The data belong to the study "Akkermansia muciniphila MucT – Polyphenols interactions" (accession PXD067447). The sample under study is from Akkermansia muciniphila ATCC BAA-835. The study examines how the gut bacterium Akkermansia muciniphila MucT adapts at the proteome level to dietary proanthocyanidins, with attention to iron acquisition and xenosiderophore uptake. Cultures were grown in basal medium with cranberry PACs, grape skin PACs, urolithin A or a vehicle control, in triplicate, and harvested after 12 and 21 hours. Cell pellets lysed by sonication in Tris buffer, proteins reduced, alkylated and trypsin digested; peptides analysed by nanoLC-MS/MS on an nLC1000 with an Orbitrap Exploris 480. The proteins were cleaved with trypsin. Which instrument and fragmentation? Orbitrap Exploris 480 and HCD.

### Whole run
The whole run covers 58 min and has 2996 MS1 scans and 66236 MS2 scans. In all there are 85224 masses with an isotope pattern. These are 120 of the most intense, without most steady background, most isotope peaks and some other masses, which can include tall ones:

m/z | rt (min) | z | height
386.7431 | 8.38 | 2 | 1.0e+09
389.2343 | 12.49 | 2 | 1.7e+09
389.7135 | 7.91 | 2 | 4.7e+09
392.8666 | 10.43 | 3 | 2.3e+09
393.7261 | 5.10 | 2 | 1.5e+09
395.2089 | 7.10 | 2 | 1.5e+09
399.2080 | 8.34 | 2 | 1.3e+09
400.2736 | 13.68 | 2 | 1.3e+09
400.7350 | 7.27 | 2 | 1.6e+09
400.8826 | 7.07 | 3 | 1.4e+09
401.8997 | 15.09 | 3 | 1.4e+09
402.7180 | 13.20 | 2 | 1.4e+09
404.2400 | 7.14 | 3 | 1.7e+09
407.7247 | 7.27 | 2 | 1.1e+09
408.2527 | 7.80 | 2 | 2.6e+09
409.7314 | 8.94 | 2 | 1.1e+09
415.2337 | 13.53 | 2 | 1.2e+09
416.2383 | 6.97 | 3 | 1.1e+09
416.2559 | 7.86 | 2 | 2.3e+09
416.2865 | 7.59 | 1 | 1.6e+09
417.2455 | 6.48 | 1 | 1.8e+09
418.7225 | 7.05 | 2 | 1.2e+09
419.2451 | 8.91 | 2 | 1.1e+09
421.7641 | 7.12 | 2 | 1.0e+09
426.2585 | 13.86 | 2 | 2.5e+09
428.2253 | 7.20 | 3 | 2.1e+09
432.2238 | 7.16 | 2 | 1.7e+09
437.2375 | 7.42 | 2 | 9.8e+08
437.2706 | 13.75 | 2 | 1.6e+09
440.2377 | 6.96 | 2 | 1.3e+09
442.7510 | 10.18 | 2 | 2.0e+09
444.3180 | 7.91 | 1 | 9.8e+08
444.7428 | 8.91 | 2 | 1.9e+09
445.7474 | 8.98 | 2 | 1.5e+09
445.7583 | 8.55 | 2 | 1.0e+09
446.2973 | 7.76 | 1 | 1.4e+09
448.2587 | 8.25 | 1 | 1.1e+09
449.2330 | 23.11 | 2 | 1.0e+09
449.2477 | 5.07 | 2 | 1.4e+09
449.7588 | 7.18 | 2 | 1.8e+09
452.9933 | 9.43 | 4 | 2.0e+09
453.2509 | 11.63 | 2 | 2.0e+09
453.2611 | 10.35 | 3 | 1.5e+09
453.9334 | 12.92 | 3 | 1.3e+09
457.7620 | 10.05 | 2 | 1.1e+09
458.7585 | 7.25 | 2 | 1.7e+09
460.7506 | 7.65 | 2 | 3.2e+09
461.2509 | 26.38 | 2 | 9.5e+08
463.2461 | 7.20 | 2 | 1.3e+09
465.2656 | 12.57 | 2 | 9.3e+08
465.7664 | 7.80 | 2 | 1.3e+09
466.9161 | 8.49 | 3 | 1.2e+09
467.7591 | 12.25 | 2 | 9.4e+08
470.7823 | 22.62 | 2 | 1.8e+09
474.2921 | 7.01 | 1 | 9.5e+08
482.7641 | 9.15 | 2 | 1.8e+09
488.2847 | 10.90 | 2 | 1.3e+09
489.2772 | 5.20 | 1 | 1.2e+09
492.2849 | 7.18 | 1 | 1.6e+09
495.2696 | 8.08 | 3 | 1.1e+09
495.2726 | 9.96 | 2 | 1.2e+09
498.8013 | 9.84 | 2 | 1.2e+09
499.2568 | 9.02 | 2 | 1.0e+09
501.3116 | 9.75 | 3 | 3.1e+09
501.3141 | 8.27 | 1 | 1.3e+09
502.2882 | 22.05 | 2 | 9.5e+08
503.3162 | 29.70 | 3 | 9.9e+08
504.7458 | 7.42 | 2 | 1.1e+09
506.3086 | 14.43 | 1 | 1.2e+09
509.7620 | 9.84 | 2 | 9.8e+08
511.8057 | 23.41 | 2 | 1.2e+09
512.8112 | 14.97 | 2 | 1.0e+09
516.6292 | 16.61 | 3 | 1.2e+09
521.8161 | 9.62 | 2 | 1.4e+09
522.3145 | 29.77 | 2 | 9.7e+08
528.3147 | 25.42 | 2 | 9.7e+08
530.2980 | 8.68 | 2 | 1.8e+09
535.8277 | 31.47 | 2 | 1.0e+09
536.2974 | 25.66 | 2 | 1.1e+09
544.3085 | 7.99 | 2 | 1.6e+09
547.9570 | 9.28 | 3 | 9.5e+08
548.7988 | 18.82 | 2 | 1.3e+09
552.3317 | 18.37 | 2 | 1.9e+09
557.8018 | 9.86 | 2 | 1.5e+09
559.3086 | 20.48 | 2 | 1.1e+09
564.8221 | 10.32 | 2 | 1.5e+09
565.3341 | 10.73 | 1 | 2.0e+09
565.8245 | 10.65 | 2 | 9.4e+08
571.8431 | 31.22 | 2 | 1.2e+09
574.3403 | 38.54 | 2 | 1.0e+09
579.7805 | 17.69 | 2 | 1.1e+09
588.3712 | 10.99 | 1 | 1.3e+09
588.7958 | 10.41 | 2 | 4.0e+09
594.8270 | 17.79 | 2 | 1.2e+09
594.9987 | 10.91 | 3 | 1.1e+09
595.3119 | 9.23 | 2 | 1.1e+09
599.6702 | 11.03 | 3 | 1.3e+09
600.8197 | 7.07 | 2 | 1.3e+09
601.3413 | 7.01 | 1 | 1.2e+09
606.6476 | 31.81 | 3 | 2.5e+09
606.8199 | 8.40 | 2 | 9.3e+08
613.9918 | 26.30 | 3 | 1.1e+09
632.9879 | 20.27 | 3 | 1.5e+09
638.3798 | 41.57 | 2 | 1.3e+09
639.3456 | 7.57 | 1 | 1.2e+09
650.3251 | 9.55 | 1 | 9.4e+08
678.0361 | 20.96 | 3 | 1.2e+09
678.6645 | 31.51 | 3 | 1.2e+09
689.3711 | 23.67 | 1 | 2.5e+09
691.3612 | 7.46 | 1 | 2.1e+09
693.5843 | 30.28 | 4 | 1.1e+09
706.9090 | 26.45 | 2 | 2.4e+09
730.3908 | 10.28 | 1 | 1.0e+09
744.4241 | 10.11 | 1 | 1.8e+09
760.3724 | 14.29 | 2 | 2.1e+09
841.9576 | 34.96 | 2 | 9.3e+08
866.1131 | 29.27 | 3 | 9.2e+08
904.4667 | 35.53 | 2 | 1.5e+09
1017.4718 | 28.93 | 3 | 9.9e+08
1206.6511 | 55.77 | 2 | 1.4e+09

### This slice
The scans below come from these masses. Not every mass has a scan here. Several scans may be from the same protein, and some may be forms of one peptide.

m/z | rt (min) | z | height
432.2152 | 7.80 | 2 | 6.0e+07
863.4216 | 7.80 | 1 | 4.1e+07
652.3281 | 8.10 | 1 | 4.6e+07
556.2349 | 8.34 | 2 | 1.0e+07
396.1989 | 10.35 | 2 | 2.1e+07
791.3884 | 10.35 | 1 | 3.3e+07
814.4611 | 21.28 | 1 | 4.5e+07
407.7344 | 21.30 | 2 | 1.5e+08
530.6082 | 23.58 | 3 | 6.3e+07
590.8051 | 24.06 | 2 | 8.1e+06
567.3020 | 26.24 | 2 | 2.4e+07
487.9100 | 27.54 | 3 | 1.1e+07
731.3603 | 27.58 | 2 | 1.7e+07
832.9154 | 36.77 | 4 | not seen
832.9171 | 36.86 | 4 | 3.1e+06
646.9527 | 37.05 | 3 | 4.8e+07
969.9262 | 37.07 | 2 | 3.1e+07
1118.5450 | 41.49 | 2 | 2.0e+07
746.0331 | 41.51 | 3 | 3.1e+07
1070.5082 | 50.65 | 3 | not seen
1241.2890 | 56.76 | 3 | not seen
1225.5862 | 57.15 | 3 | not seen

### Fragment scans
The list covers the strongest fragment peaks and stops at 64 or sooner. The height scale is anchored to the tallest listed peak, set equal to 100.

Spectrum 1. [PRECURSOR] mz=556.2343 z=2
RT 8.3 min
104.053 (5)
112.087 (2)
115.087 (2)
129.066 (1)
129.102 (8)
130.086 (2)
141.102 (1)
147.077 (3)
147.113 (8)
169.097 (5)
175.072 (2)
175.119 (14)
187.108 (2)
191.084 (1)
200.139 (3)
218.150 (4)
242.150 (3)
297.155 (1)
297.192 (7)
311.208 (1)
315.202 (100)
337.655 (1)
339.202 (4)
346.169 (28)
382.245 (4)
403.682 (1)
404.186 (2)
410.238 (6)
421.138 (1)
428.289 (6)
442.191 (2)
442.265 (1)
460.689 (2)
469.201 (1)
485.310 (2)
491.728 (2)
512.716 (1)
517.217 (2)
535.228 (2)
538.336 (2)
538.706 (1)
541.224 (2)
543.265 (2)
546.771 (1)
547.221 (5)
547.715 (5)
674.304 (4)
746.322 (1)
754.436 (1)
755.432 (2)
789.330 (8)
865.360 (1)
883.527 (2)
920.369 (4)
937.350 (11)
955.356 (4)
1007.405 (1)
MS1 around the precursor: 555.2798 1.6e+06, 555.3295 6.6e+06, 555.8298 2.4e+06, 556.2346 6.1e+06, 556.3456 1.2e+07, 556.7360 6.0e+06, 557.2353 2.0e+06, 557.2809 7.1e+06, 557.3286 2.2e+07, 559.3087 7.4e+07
What each peak is: 104.05 = immonium M | 112.09 = immonium R-NH3 | 147.08 = a2 | 175.07 = b2 | 175.12 = y1 | 337.66 = y5-NH3(2+) | 346.17 = y5(2+) | 403.68 = y6(2+) | 404.19 = y3 | 421.14 = b4 | 460.69 = y7-NH3(2+) | 469.20 = y7(2+) | 512.72 = y8(2+) | 517.22 = int(DMRN) | 543.27 = y4-NH3 | 547.72 = precursor-NH3(2+) | 674.30 = y5-NH3 | 789.33 = y6-NH3 | 920.37 = y7-NH3 | 937.35 = b8 | 1007.41 = y8-NH3
Top hit: SSMDMRNDR
Assignment confidence: high, 99%

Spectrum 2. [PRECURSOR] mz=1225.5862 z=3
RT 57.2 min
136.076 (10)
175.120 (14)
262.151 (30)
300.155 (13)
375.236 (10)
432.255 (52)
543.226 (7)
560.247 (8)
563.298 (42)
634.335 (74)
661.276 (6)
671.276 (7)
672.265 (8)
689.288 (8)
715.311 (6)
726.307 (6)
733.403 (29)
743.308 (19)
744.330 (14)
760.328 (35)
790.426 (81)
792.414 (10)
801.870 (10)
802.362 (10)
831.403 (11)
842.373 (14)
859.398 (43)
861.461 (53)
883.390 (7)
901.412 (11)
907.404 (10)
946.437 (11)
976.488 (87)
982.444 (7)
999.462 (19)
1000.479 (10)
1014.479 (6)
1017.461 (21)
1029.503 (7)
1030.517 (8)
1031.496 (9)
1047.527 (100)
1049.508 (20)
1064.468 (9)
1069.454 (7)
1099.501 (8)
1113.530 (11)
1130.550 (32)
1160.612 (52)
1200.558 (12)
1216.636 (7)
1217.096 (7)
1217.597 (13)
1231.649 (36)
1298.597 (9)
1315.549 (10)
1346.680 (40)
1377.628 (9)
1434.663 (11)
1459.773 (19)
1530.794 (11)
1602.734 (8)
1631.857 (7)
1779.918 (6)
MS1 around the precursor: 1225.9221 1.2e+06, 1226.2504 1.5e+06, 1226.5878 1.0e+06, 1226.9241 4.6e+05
What each peak is: 136.08 = immonium Y | 175.12 = y1 | 262.15 = y2 | 300.16 = b3 | 375.24 = y3 | 432.26 = y4 | 543.23 = int(YMFT) | 563.30 = y5 | 634.34 = y6 | 671.28 = b7-H2O | 672.27 = b7-NH3 | 689.29 = b7 | 733.40 = y7 | 743.31 = b8-NH3 | 760.33 = b8 | 790.43 = y8 | 831.40 = a9 | 842.37 = b9-NH3 | 859.40 = b9 | 861.46 = y9 | 946.44 = b10 | 976.49 = y10 | 999.46 = b11-H2O | 1017.46 = b11 | 1029.50 = y11-H2O | 1030.52 = y11-NH3 | 1047.53 = y11 | 1113.53 = b12-NH3 | 1130.55 = b12 | 1160.61 = y12 | 1200.56 = b13-NH3 | 1217.60 = b13 | 1231.65 = y13 | 1346.68 = y14 | 1377.63 = b15 | 1434.66 = b16 | 1459.77 = y15 | 1530.79 = y16 | 1602.73 = b18 | 1631.86 = y17
Top hit: VAESGMNAVSAISGCGPAYMFTALDALADAGVAMGLSR
Assignment confidence: high, 99%

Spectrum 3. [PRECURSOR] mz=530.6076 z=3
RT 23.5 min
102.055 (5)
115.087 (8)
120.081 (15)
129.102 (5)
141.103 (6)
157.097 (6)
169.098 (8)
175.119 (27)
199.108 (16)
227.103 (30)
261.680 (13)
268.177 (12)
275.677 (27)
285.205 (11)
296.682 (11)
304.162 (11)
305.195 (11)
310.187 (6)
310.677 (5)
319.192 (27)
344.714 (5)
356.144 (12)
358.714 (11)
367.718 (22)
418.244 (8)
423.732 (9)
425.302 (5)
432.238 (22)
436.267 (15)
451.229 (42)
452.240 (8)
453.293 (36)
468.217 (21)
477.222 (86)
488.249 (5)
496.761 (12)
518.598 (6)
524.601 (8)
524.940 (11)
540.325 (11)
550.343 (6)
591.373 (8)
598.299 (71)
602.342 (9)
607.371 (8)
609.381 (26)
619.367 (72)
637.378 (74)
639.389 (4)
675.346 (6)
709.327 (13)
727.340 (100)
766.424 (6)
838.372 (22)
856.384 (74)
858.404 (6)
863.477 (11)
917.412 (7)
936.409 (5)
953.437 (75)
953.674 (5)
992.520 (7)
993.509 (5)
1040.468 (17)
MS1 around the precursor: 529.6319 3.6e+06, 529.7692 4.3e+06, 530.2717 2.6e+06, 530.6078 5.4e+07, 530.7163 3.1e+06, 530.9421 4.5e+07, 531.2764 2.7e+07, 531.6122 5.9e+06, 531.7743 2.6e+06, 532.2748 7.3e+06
What each peak is: 102.06 = immonium E | 120.08 = immonium F | 141.10 = int(PA-CO) | 169.10 = int(PA) | 175.12 = y1 | 199.11 = int(PE-CO) | 227.10 = int(PE) | 268.18 = b2-NH3 | 275.68 = b5(2+) | 285.21 = b2 | 304.16 = y2 | 310.19 = b6-H2O(2+) | 310.68 = b6-NH3(2+) | 319.19 = b6(2+) | 356.14 = int(PEE) | 358.71 = b7-H2O(2+) | 367.72 = b7(2+) | 432.24 = b8(2+) | 436.27 = b4-NH3 | 451.23 = y3 | 453.29 = b4 | 468.22 = y7-H2O(2+) | 477.22 = y7(2+) | 488.25 = b9-NH3(2+) | 496.76 = b9(2+) | 524.60 = precursor-H2O(3+) | 524.94 = precursor-H2O(3+) isotope | 550.34 = b5 | 598.30 = y4 | 609.38 = a6 | 619.37 = b6-H2O | 637.38 = b6 | 709.33 = y5-H2O | 727.34 = y5 | 838.37 = y6-H2O | 856.38 = y6 | 863.48 = b8 | 936.41 = y7-NH3 | 953.44 = y7 | 992.52 = b9 | 1040.47 = y8
Top hit: KRPAPSPEEFFER
Assignment confidence: high, 99%

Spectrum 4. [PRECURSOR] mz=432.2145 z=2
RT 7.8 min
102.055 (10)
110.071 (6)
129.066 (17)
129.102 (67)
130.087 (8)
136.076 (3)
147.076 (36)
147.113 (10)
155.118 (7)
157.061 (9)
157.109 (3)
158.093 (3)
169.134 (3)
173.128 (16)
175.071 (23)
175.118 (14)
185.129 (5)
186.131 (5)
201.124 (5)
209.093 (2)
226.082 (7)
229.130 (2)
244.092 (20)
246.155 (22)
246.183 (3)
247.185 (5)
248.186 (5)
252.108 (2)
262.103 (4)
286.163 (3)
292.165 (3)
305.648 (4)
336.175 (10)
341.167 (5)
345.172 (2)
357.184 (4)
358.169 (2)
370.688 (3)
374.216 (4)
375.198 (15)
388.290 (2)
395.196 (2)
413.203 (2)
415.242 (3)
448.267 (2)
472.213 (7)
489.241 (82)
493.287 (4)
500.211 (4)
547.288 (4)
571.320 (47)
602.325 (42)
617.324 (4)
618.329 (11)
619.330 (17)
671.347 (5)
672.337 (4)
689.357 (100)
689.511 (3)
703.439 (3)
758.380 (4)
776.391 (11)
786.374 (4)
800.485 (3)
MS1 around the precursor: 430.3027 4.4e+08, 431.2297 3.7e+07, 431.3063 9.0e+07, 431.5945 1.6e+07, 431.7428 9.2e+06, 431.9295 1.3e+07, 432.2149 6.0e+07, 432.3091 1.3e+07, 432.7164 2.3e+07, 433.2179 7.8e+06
What each peak is: 102.06 = immonium E | 147.08 = a2 | 157.06 = b2-H2O | 157.11 = y1-H2O | 158.09 = y1-NH3 | 173.13 = int(SL-CO) | 175.07 = b2 | 175.12 = y1 | 201.12 = int(SL) | 229.13 = y2-NH3 | 244.09 = b3-H2O | 246.16 = y2 | 262.10 = b3 | 336.18 = y6-H2O(2+) | 358.17 = y3-NH3 | 375.20 = y3 | 489.24 = y4 | 602.33 = y5 | 671.35 = y6-H2O | 672.34 = y6-NH3 | 689.36 = y6 | 758.38 = y7-H2O | 776.39 = y7
Top hit: SSSLNEAR
Assignment confidence: high, 99%
Apparently also in the isolation window: KINHPSEVLKK, 3+, precursor 431.59. Ions: 147.11 = y1 | 388.29 = y3 | 493.29 = b4 | 703.44 = y6 | 800.49 = y7

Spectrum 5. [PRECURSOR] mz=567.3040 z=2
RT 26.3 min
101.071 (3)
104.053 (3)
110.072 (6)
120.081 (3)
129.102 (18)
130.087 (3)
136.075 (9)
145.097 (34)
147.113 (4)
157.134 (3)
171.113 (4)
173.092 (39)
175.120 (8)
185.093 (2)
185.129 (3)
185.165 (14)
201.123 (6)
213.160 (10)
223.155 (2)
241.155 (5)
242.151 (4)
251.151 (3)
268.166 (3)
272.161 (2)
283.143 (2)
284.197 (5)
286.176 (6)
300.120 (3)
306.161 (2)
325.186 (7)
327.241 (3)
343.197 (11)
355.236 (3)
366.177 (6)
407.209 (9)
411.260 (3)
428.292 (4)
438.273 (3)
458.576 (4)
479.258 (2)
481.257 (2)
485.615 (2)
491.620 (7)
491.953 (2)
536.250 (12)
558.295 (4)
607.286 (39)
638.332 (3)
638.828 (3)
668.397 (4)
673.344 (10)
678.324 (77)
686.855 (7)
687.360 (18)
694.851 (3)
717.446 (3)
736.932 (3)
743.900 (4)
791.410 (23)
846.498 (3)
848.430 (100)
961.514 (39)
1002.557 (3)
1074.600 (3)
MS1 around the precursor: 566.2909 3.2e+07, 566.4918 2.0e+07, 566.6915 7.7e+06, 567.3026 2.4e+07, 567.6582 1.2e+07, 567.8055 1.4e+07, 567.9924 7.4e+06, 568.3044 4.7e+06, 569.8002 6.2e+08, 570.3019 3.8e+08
What each peak is: 104.05 = immonium M | 145.10 = a2 | 157.13 = int(AL-CO) | 171.11 = int(LG) | 173.09 = b2 | 175.12 = y1 | 185.13 = int(AL) | 242.15 = int(ALG) | 268.17 = b3-H2O | 284.20 = int(LGL) | 286.18 = b3 | 306.16 = y2 | 325.19 = b4-H2O | 343.20 = b4 | 355.24 = int(ALGL) | 407.21 = y3 | 438.27 = b5-H2O | 481.26 = y9(2+) | 536.25 = y4 | 558.30 = precursor-H2O(2+) | 607.29 = y5 | 678.32 = y6 | 791.41 = y7 | 848.43 = y8 | 961.51 = y9
Top hit: TALGLAAETMR
Assignment confidence: high, 99%
Apparently also in the isolation window: DIHLFTKEDLKTLK, 3+, precursor 567.66. Ions: 147.11 = y1 | 366.18 = b3 | 479.26 = b4 | 717.45 = y6 | 846.50 = y7

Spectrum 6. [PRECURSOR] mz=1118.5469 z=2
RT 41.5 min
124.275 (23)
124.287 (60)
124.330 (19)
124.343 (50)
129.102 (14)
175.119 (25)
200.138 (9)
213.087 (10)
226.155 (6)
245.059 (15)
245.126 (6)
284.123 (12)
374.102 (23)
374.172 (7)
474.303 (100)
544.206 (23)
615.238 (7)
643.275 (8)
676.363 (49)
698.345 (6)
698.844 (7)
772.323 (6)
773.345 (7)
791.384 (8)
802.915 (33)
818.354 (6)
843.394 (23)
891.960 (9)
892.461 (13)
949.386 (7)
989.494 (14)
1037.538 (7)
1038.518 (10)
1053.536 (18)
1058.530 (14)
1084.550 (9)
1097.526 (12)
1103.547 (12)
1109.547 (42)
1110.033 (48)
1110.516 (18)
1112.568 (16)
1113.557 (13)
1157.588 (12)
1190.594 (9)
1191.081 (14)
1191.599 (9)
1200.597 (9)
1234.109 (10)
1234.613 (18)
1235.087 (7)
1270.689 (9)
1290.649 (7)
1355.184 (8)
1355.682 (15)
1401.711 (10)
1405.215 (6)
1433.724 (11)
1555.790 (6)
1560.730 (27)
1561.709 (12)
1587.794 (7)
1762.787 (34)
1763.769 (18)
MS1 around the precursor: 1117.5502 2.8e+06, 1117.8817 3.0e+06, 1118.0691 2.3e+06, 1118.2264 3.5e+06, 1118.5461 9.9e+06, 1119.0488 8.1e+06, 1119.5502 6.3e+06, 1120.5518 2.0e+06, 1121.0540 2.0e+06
What each peak is: 175.12 = y1 | 245.13 = y2-NH3 | 374.17 = int(PFE) | 474.30 = y4 | 615.24 = b6-NH3 | 676.36 = y6 | 791.38 = y7 | 802.92 = y13(2+) | 818.35 = b7 | 949.39 = b8 | 989.49 = y16(2+) | 1058.53 = y9-NH3 | 1109.55 = precursor-H2O(2+) | 1110.03 = precursor-NH3(2+) | 1157.59 = y10-NH3 | 1270.69 = y11-NH3 | 1401.71 = y12-NH3 | 1560.73 = b13 | 1587.79 = y13-NH3 | 1762.79 = b15
Top hit: SGNPFEWMLVQRDSDLVSR
Assignment confidence: fairly high, 90%

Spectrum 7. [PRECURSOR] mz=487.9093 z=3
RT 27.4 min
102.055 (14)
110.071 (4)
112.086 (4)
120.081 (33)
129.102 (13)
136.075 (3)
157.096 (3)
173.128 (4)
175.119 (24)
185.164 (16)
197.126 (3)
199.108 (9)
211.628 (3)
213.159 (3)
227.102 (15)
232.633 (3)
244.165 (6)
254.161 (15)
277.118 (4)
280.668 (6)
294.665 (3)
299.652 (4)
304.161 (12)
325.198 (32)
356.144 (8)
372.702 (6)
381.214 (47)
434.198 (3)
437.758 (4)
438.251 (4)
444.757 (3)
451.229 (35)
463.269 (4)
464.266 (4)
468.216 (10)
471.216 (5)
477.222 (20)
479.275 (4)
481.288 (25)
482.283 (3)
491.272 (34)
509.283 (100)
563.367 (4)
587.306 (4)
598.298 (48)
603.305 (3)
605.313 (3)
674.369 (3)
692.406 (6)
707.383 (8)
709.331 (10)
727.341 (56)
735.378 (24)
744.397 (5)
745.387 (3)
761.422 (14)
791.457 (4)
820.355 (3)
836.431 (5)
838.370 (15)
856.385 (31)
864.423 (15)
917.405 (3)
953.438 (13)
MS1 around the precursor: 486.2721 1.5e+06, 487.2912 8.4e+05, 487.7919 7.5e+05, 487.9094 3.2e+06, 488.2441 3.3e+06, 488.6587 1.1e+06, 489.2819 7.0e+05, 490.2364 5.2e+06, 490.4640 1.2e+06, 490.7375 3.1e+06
Against scan 3, this peptide measures about 128.09 Da lighter. The peaks in common include scan 3's y1, y2, y3, y4, y5, y6, y7 and y7(2+). Shifted by that mass, divided by the ion's charge: that scan's b4 to 325.20 (b3 here), b5(2+) to 211.63 (b4(2+) here), b6 to 509.28 (b5 here), b8 to 735.38 (b7 here), b9 to 864.42 (b8 here).
What each peak is: 102.06 = immonium E | 112.09 = immonium R-NH3 | 120.08 = immonium F | 175.12 = y1 | 199.11 = int(PE-CO) | 211.63 = b4(2+) | 227.10 = int(PE) | 254.16 = b2 | 277.12 = int(EF) | 294.67 = b6-H2O(2+) | 299.65 = y4(2+) | 304.16 = y2 | 325.20 = b3 | 356.14 = int(PEE) | 451.23 = y3 | 468.22 = y7-H2O(2+) | 477.22 = y7(2+) | 481.29 = a5 | 491.27 = b5-H2O | 509.28 = b5 | 598.30 = y4 | 707.38 = a7 | 709.33 = y5-H2O | 727.34 = y5 | 735.38 = b7 | 836.43 = a8 | 838.37 = y6-H2O | 856.39 = y6 | 864.42 = b8 | 953.44 = y7
Top hit: RPAPSPEEFFER
Assignment confidence: high, 99%

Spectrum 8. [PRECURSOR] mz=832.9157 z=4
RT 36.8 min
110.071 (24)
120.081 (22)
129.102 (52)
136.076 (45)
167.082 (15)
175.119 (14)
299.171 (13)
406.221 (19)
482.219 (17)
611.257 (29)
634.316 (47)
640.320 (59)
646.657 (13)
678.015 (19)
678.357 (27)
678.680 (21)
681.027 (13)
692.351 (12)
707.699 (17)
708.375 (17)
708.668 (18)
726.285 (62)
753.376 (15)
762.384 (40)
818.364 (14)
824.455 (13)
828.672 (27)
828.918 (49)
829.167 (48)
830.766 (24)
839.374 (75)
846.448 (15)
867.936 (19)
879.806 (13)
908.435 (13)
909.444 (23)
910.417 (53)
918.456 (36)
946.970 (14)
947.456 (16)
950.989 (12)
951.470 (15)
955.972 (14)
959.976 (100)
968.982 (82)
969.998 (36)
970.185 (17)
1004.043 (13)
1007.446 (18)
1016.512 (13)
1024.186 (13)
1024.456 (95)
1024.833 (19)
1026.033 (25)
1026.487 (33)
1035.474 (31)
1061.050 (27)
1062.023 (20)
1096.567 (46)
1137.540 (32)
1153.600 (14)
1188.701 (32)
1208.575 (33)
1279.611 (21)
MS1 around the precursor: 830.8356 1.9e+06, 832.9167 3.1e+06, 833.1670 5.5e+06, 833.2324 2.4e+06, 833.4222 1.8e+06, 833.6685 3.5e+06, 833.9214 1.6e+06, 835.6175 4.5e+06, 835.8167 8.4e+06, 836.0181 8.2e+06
What each peak is: 110.07 = immonium H | 120.08 = immonium F | 175.12 = y1 | 299.17 = int(ALN) | 406.22 = b4-H2O | 482.22 = y4 | 611.26 = y5 | 634.32 = b6-H2O | 707.70 = b21(3+) | 726.29 = y6 | 753.38 = b14-H2O(2+) | 762.38 = b14(2+) | 828.67 = precursor-NH3(4+) | 828.92 = precursor-NH3(4+) isotope | 829.17 = precursor-NH3(4+) 2nd isotope | 830.77 = b25(3+) | 839.37 = y7 | 867.94 = b17(2+) | 909.44 = b18-H2O(2+) | 910.42 = y8 | 918.46 = b18(2+) | 946.97 = y19(2+) | 959.98 = b19-H2O(2+) | 968.98 = b19(2+) | 1016.51 = b20-H2O(2+) | 1024.46 = y9 | 1061.05 = b21(2+) | 1096.57 = b22(2+) | 1137.54 = y10 | 1208.58 = y11 | 1279.61 = y12
Top hit: TGKHPMALRDEVTSPGGTTIAALNALDECGFR
Assignment confidence: fairly high, 90%

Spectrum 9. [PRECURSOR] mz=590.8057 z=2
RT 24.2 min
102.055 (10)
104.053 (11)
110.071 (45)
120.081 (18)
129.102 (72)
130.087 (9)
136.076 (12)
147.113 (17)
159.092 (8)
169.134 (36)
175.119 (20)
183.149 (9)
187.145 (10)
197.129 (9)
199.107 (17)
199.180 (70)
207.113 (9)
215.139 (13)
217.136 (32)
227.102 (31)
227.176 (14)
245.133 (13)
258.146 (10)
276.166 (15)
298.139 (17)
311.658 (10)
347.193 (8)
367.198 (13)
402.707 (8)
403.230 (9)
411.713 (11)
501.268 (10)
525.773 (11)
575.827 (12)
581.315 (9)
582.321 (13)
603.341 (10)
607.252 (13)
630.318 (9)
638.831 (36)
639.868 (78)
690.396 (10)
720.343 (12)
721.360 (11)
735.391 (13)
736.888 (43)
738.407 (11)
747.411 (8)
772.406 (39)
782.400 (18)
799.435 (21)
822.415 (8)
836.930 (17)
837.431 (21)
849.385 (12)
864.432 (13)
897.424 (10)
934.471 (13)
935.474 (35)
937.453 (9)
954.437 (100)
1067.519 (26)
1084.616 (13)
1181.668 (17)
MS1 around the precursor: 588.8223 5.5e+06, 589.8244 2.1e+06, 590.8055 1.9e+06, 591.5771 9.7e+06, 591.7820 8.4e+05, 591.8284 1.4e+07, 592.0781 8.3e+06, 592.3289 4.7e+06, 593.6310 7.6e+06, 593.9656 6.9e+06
What each peak is: 129.10 = y1-H2O | 130.09 = y1-NH3 | 136.08 = immonium Y | 147.11 = y1 | 199.18 = a2 | 227.18 = b2 | 367.20 = y3 | 897.42 = y8 | 954.44 = y9 | 1067.52 = y10
Top hit: IIGDVNCVGYK
Assignment confidence: high, 99%

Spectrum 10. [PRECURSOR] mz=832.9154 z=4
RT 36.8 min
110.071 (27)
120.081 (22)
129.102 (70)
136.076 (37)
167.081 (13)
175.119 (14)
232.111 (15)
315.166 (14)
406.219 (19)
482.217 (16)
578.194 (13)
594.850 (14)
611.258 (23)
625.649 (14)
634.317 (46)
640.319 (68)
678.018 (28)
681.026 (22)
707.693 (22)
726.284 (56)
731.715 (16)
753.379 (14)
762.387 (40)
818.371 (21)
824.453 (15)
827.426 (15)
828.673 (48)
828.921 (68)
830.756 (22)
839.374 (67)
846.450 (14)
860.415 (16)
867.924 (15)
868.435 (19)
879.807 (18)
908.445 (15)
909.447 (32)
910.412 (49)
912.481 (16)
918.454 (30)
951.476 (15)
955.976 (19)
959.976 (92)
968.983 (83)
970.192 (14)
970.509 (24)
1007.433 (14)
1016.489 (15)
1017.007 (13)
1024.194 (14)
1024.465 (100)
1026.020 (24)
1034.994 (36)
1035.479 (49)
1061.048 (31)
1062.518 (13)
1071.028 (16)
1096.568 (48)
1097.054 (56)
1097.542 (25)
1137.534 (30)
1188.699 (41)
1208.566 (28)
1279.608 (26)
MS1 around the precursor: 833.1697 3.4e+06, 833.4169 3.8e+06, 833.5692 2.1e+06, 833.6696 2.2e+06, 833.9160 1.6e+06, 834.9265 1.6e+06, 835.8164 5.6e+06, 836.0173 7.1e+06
Same precursor as scan 8 and at about the same time. The peaks in common include scan 8's y5, y6, y7, y8, y9, y10, y11 and y12.
What each peak is: 110.07 = immonium H | 120.08 = immonium F | 175.12 = y1 | 406.22 = b4-H2O | 482.22 = y4 | 611.26 = y5 | 634.32 = b6-H2O | 640.32 = y12(2+) | 707.69 = b21(3+) | 726.28 = y6 | 753.38 = b14-H2O(2+) | 762.39 = b14(2+) | 828.67 = precursor-NH3(4+) | 828.92 = precursor-NH3(4+) isotope | 830.76 = b25(3+) | 839.37 = y7 | 867.92 = b17(2+) | 909.45 = b18-H2O(2+) | 910.41 = y8 | 918.45 = b18(2+) | 959.98 = b19-H2O(2+) | 968.98 = b19(2+) | 1007.43 = y9-NH3 | 1017.01 = b20-NH3(2+) | 1024.47 = y9 | 1061.05 = b21(2+) | 1096.57 = b22(2+) | 1137.53 = y10 | 1208.57 = y11 | 1279.61 = y12
Top hit: TGKHPMALRDEVTSPGGTTIAALNALDECGFR
Assignment confidence: fairly high, 90%

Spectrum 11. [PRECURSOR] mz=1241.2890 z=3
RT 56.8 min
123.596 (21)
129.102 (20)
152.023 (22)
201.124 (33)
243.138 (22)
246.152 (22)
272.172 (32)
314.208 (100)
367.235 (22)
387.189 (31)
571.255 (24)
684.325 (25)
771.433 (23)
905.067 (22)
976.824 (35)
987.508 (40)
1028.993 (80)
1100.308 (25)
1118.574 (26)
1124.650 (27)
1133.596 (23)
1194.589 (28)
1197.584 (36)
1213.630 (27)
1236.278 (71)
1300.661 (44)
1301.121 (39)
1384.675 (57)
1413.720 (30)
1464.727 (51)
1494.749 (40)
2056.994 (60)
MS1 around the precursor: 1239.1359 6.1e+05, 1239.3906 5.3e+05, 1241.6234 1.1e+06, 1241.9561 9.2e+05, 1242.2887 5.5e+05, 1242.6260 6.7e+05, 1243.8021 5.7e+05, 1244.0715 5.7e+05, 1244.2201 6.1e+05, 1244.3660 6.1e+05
What each peak is: nothing assigned
Top hit: unassigned

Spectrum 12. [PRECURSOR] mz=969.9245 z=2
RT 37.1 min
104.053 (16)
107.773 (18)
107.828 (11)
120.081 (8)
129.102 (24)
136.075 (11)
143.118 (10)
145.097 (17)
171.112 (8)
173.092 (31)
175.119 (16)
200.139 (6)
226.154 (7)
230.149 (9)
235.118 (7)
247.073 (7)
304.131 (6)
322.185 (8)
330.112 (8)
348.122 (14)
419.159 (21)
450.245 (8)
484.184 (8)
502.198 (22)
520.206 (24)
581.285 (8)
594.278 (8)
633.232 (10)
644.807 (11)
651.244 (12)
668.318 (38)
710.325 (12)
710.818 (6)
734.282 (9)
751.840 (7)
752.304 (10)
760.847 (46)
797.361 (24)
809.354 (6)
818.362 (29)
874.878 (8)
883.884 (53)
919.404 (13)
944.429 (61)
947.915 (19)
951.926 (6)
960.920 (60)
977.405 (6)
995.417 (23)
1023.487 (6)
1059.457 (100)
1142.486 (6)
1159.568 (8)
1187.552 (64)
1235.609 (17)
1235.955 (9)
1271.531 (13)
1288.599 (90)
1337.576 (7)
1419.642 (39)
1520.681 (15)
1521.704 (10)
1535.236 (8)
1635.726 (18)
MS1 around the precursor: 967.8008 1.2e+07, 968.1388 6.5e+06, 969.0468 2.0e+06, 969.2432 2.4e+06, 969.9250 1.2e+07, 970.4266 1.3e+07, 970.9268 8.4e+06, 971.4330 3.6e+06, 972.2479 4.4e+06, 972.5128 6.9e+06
What each peak is: 104.05 = immonium M | 120.08 = immonium F | 145.10 = a2 | 173.09 = b2 | 175.12 = y1 | 230.15 = int(TK) | 247.07 = int(MD) | 304.13 = b3 | 322.19 = y2 | 330.11 = int(MDT-H2O) | 348.12 = int(MDT) | 419.16 = b4 | 450.25 = y3 | 502.20 = b5-H2O | 520.21 = b5 | 581.29 = y4 | 594.28 = y9(2+) | 633.23 = b6-H2O | 644.81 = y10(2+) | 651.24 = b6 | 668.32 = y5 | 710.33 = y11(2+) | 734.28 = b7-H2O | 751.84 = y12-H2O(2+) | 752.30 = b7 | 760.85 = y12(2+) | 797.36 = y6 | 809.35 = y13-H2O(2+) | 818.36 = y13(2+) | 874.88 = y14-H2O(2+) | 883.88 = y14(2+) | 919.40 = y15(2+) | 944.43 = y7 | 960.92 = precursor-H2O(2+) | 977.41 = b9-H2O | 995.42 = b9 | 1059.46 = y8 | 1142.49 = b10 | 1187.55 = y9 | 1271.53 = b11 | 1288.60 = y10 | 1419.64 = y11 | 1520.68 = y12 | 1635.73 = y13
Top hit: TAMDTMTKDFESMQFR
Assignment confidence: high, 99%

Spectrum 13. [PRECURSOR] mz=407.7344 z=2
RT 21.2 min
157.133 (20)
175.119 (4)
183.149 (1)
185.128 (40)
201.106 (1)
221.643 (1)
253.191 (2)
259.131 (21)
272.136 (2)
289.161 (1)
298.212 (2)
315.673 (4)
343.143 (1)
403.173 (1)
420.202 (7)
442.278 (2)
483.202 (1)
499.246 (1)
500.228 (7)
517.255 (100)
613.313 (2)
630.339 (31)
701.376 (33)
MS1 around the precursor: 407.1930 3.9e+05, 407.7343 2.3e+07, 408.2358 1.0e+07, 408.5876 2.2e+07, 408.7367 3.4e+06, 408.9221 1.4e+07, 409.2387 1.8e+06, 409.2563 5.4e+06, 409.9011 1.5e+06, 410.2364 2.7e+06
What each peak is: 157.13 = a2 | 175.12 = y1 | 185.13 = b2 | 259.13 = y4(2+) | 272.14 = y2-NH3 | 289.16 = y2 | 298.21 = b3 | 315.67 = y5(2+) | 343.14 = int(PMN) | 403.17 = y3-NH3 | 420.20 = y3 | 499.25 = y4-H2O | 500.23 = y4-NH3 | 517.26 = y4 | 613.31 = y5-NH3 | 630.34 = y5 | 701.38 = y6
Top hit: IALPMNR
Assignment confidence: high, 99%

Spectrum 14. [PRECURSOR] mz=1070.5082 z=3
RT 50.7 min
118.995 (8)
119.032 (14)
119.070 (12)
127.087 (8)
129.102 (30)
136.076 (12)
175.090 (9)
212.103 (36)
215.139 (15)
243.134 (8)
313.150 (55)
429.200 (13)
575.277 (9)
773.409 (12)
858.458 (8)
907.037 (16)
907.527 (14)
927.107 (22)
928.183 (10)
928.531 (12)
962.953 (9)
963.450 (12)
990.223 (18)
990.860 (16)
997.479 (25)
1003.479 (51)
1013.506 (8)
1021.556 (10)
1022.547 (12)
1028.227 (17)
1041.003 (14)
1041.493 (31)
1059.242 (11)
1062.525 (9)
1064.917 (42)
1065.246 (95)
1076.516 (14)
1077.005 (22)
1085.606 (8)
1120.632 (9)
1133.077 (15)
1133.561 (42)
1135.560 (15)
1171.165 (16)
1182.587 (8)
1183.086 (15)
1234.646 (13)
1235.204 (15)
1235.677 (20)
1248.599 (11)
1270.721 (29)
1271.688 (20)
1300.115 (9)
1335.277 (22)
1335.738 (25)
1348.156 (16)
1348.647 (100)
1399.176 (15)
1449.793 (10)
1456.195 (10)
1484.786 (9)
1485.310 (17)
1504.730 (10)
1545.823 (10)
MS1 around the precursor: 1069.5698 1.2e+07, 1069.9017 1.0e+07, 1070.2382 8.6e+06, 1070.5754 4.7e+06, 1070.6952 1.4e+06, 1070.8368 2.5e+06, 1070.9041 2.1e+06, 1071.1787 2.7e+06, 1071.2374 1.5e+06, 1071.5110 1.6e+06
What each peak is: 136.08 = immonium Y | 175.09 = a2 | 575.28 = y5 | 962.95 = y18(2+) | 963.45 = y18(2+) isotope | 1003.48 = y19-H2O(2+) | 1041.00 = y20(2+) | 1076.52 = y21(2+) | 1182.59 = y23(2+) | 1183.09 = y23(2+) isotope | 1348.16 = y26(2+)
Top hit: AMPNTPCMVLAGVIAYSTGNGVKDEDEEAAR
Assignment confidence: low, 60%

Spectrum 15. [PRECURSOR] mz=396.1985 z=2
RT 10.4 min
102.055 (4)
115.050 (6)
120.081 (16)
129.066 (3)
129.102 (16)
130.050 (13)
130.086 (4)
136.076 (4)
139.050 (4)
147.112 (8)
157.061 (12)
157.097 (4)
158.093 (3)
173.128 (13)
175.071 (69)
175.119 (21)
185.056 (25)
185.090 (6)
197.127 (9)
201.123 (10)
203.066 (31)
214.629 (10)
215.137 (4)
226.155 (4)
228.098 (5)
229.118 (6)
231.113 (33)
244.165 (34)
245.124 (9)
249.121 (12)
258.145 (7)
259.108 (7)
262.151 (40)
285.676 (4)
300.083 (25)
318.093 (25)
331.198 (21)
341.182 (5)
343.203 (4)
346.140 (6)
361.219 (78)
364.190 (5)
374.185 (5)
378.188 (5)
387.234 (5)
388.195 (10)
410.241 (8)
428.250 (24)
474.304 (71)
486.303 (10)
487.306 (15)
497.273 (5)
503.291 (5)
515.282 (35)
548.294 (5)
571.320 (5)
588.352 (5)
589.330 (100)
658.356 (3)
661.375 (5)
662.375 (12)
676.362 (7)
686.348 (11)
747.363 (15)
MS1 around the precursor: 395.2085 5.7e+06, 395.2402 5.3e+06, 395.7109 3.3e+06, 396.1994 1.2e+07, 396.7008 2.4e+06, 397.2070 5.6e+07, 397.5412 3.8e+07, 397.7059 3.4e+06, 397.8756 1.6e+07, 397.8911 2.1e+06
Against scan 6, the neutral mass is about 1444.70 Da lighter. Recurring here: that scan's y1, y4 and y6. Shifted by that mass: that scan's b15 to 318.09 (b3 here).
What each peak is: 158.09 = y1-NH3 | 175.07 = a2 | 175.12 = y1 | 185.06 = b2-H2O | 201.12 = int(DL-CO) | 203.07 = b2 | 229.12 = int(DL) | 245.12 = y2-NH3 | 262.15 = y2 | 300.08 = b3-H2O | 318.09 = b3 | 361.22 = y3 | 474.30 = y4 | 571.32 = y5-H2O | 589.33 = y5 | 658.36 = y6-H2O | 676.36 = y6
Top hit: DSDLVSR
Assignment confidence: high, 99%

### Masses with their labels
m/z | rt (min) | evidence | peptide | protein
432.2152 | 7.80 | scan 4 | SSSLNEAR | Prepilin-type N-terminal cleavage/methylation domain-containing protein (B2ULF9)
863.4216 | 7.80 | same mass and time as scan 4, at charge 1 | SSSLNEAR | Prepilin-type N-terminal cleavage/methylation domain-containing protein (B2ULF9)
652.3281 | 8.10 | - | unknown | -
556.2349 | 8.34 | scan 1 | SSMDMRNDR | Prepilin-type N-terminal cleavage/methylation domain-containing protein (B2ULF9)
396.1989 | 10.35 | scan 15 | DSDLVSR | Prepilin-type N-terminal cleavage/methylation domain-containing protein (B2ULF9)
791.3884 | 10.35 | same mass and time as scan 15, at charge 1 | DSDLVSR | Prepilin-type N-terminal cleavage/methylation domain-containing protein (B2ULF9)
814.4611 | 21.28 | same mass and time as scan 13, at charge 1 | IALPMNR | Prepilin-type N-terminal cleavage/methylation domain-containing protein (B2ULF9)
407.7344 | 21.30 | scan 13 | IALPMNR | Prepilin-type N-terminal cleavage/methylation domain-containing protein (B2ULF9)
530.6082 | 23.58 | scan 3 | KRPAPSPEEFFER | Prepilin-type N-terminal cleavage/methylation domain-containing protein (B2ULF9)
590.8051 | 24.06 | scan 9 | IIGDVNCVGYK | Prepilin-type N-terminal cleavage/methylation domain-containing protein (B2ULF9)
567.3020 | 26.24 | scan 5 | TALGLAAETMR | proC
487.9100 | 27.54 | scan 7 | RPAPSPEEFFER | Prepilin-type N-terminal cleavage/methylation domain-containing protein (B2ULF9)
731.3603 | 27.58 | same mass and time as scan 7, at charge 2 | RPAPSPEEFFER | Prepilin-type N-terminal cleavage/methylation domain-containing protein (B2ULF9)
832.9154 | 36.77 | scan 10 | TGKHPMALRDEVTSPGGTTIAALNALDECGFR | proC
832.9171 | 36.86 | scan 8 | TGKHPMALRDEVTSPGGTTIAALNALDECGFR | proC
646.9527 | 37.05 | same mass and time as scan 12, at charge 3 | TAMDTMTKDFESMQFR | Prepilin-type N-terminal cleavage/methylation domain-containing protein (B2ULF9)
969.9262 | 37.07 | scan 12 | TAMDTMTKDFESMQFR | Prepilin-type N-terminal cleavage/methylation domain-containing protein (B2ULF9)
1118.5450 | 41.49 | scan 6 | SGNPFEWMLVQRDSDLVSR | Prepilin-type N-terminal cleavage/methylation domain-containing protein (B2ULF9)
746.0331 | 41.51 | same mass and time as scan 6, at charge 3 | SGNPFEWMLVQRDSDLVSR | Prepilin-type N-terminal cleavage/methylation domain-containing protein (B2ULF9)
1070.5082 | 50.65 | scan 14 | AMPNTPCMVLAGVIAYSTGNGVKDEDEEAAR (uncertain) | proC, if the peptide is right
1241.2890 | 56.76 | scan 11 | unknown | -
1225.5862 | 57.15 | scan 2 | VAESGMNAVSAISGCGPAYMFTALDALADAGVAMGLSR | proC

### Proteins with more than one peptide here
- Scans 1, 3, 4, 6, 7, 9, 12, 13 and 15: 9 peptides of Prepilin-type N-terminal cleavage/methylation domain-containing protein (Amuc_1525, B2ULF9). These scans cover residues 57-91, 104-111, 144-163, 329-341 and 350-356 of its 356 residues.
- Scans 2, 5, 8 and 10: 3 peptides of Pyrroline-5-carboxylate reductase (proC, B2UP30). These scans cover residues 159-196, 198-208 and 217-248 of its 268 residues. Scan 14 may belong here too.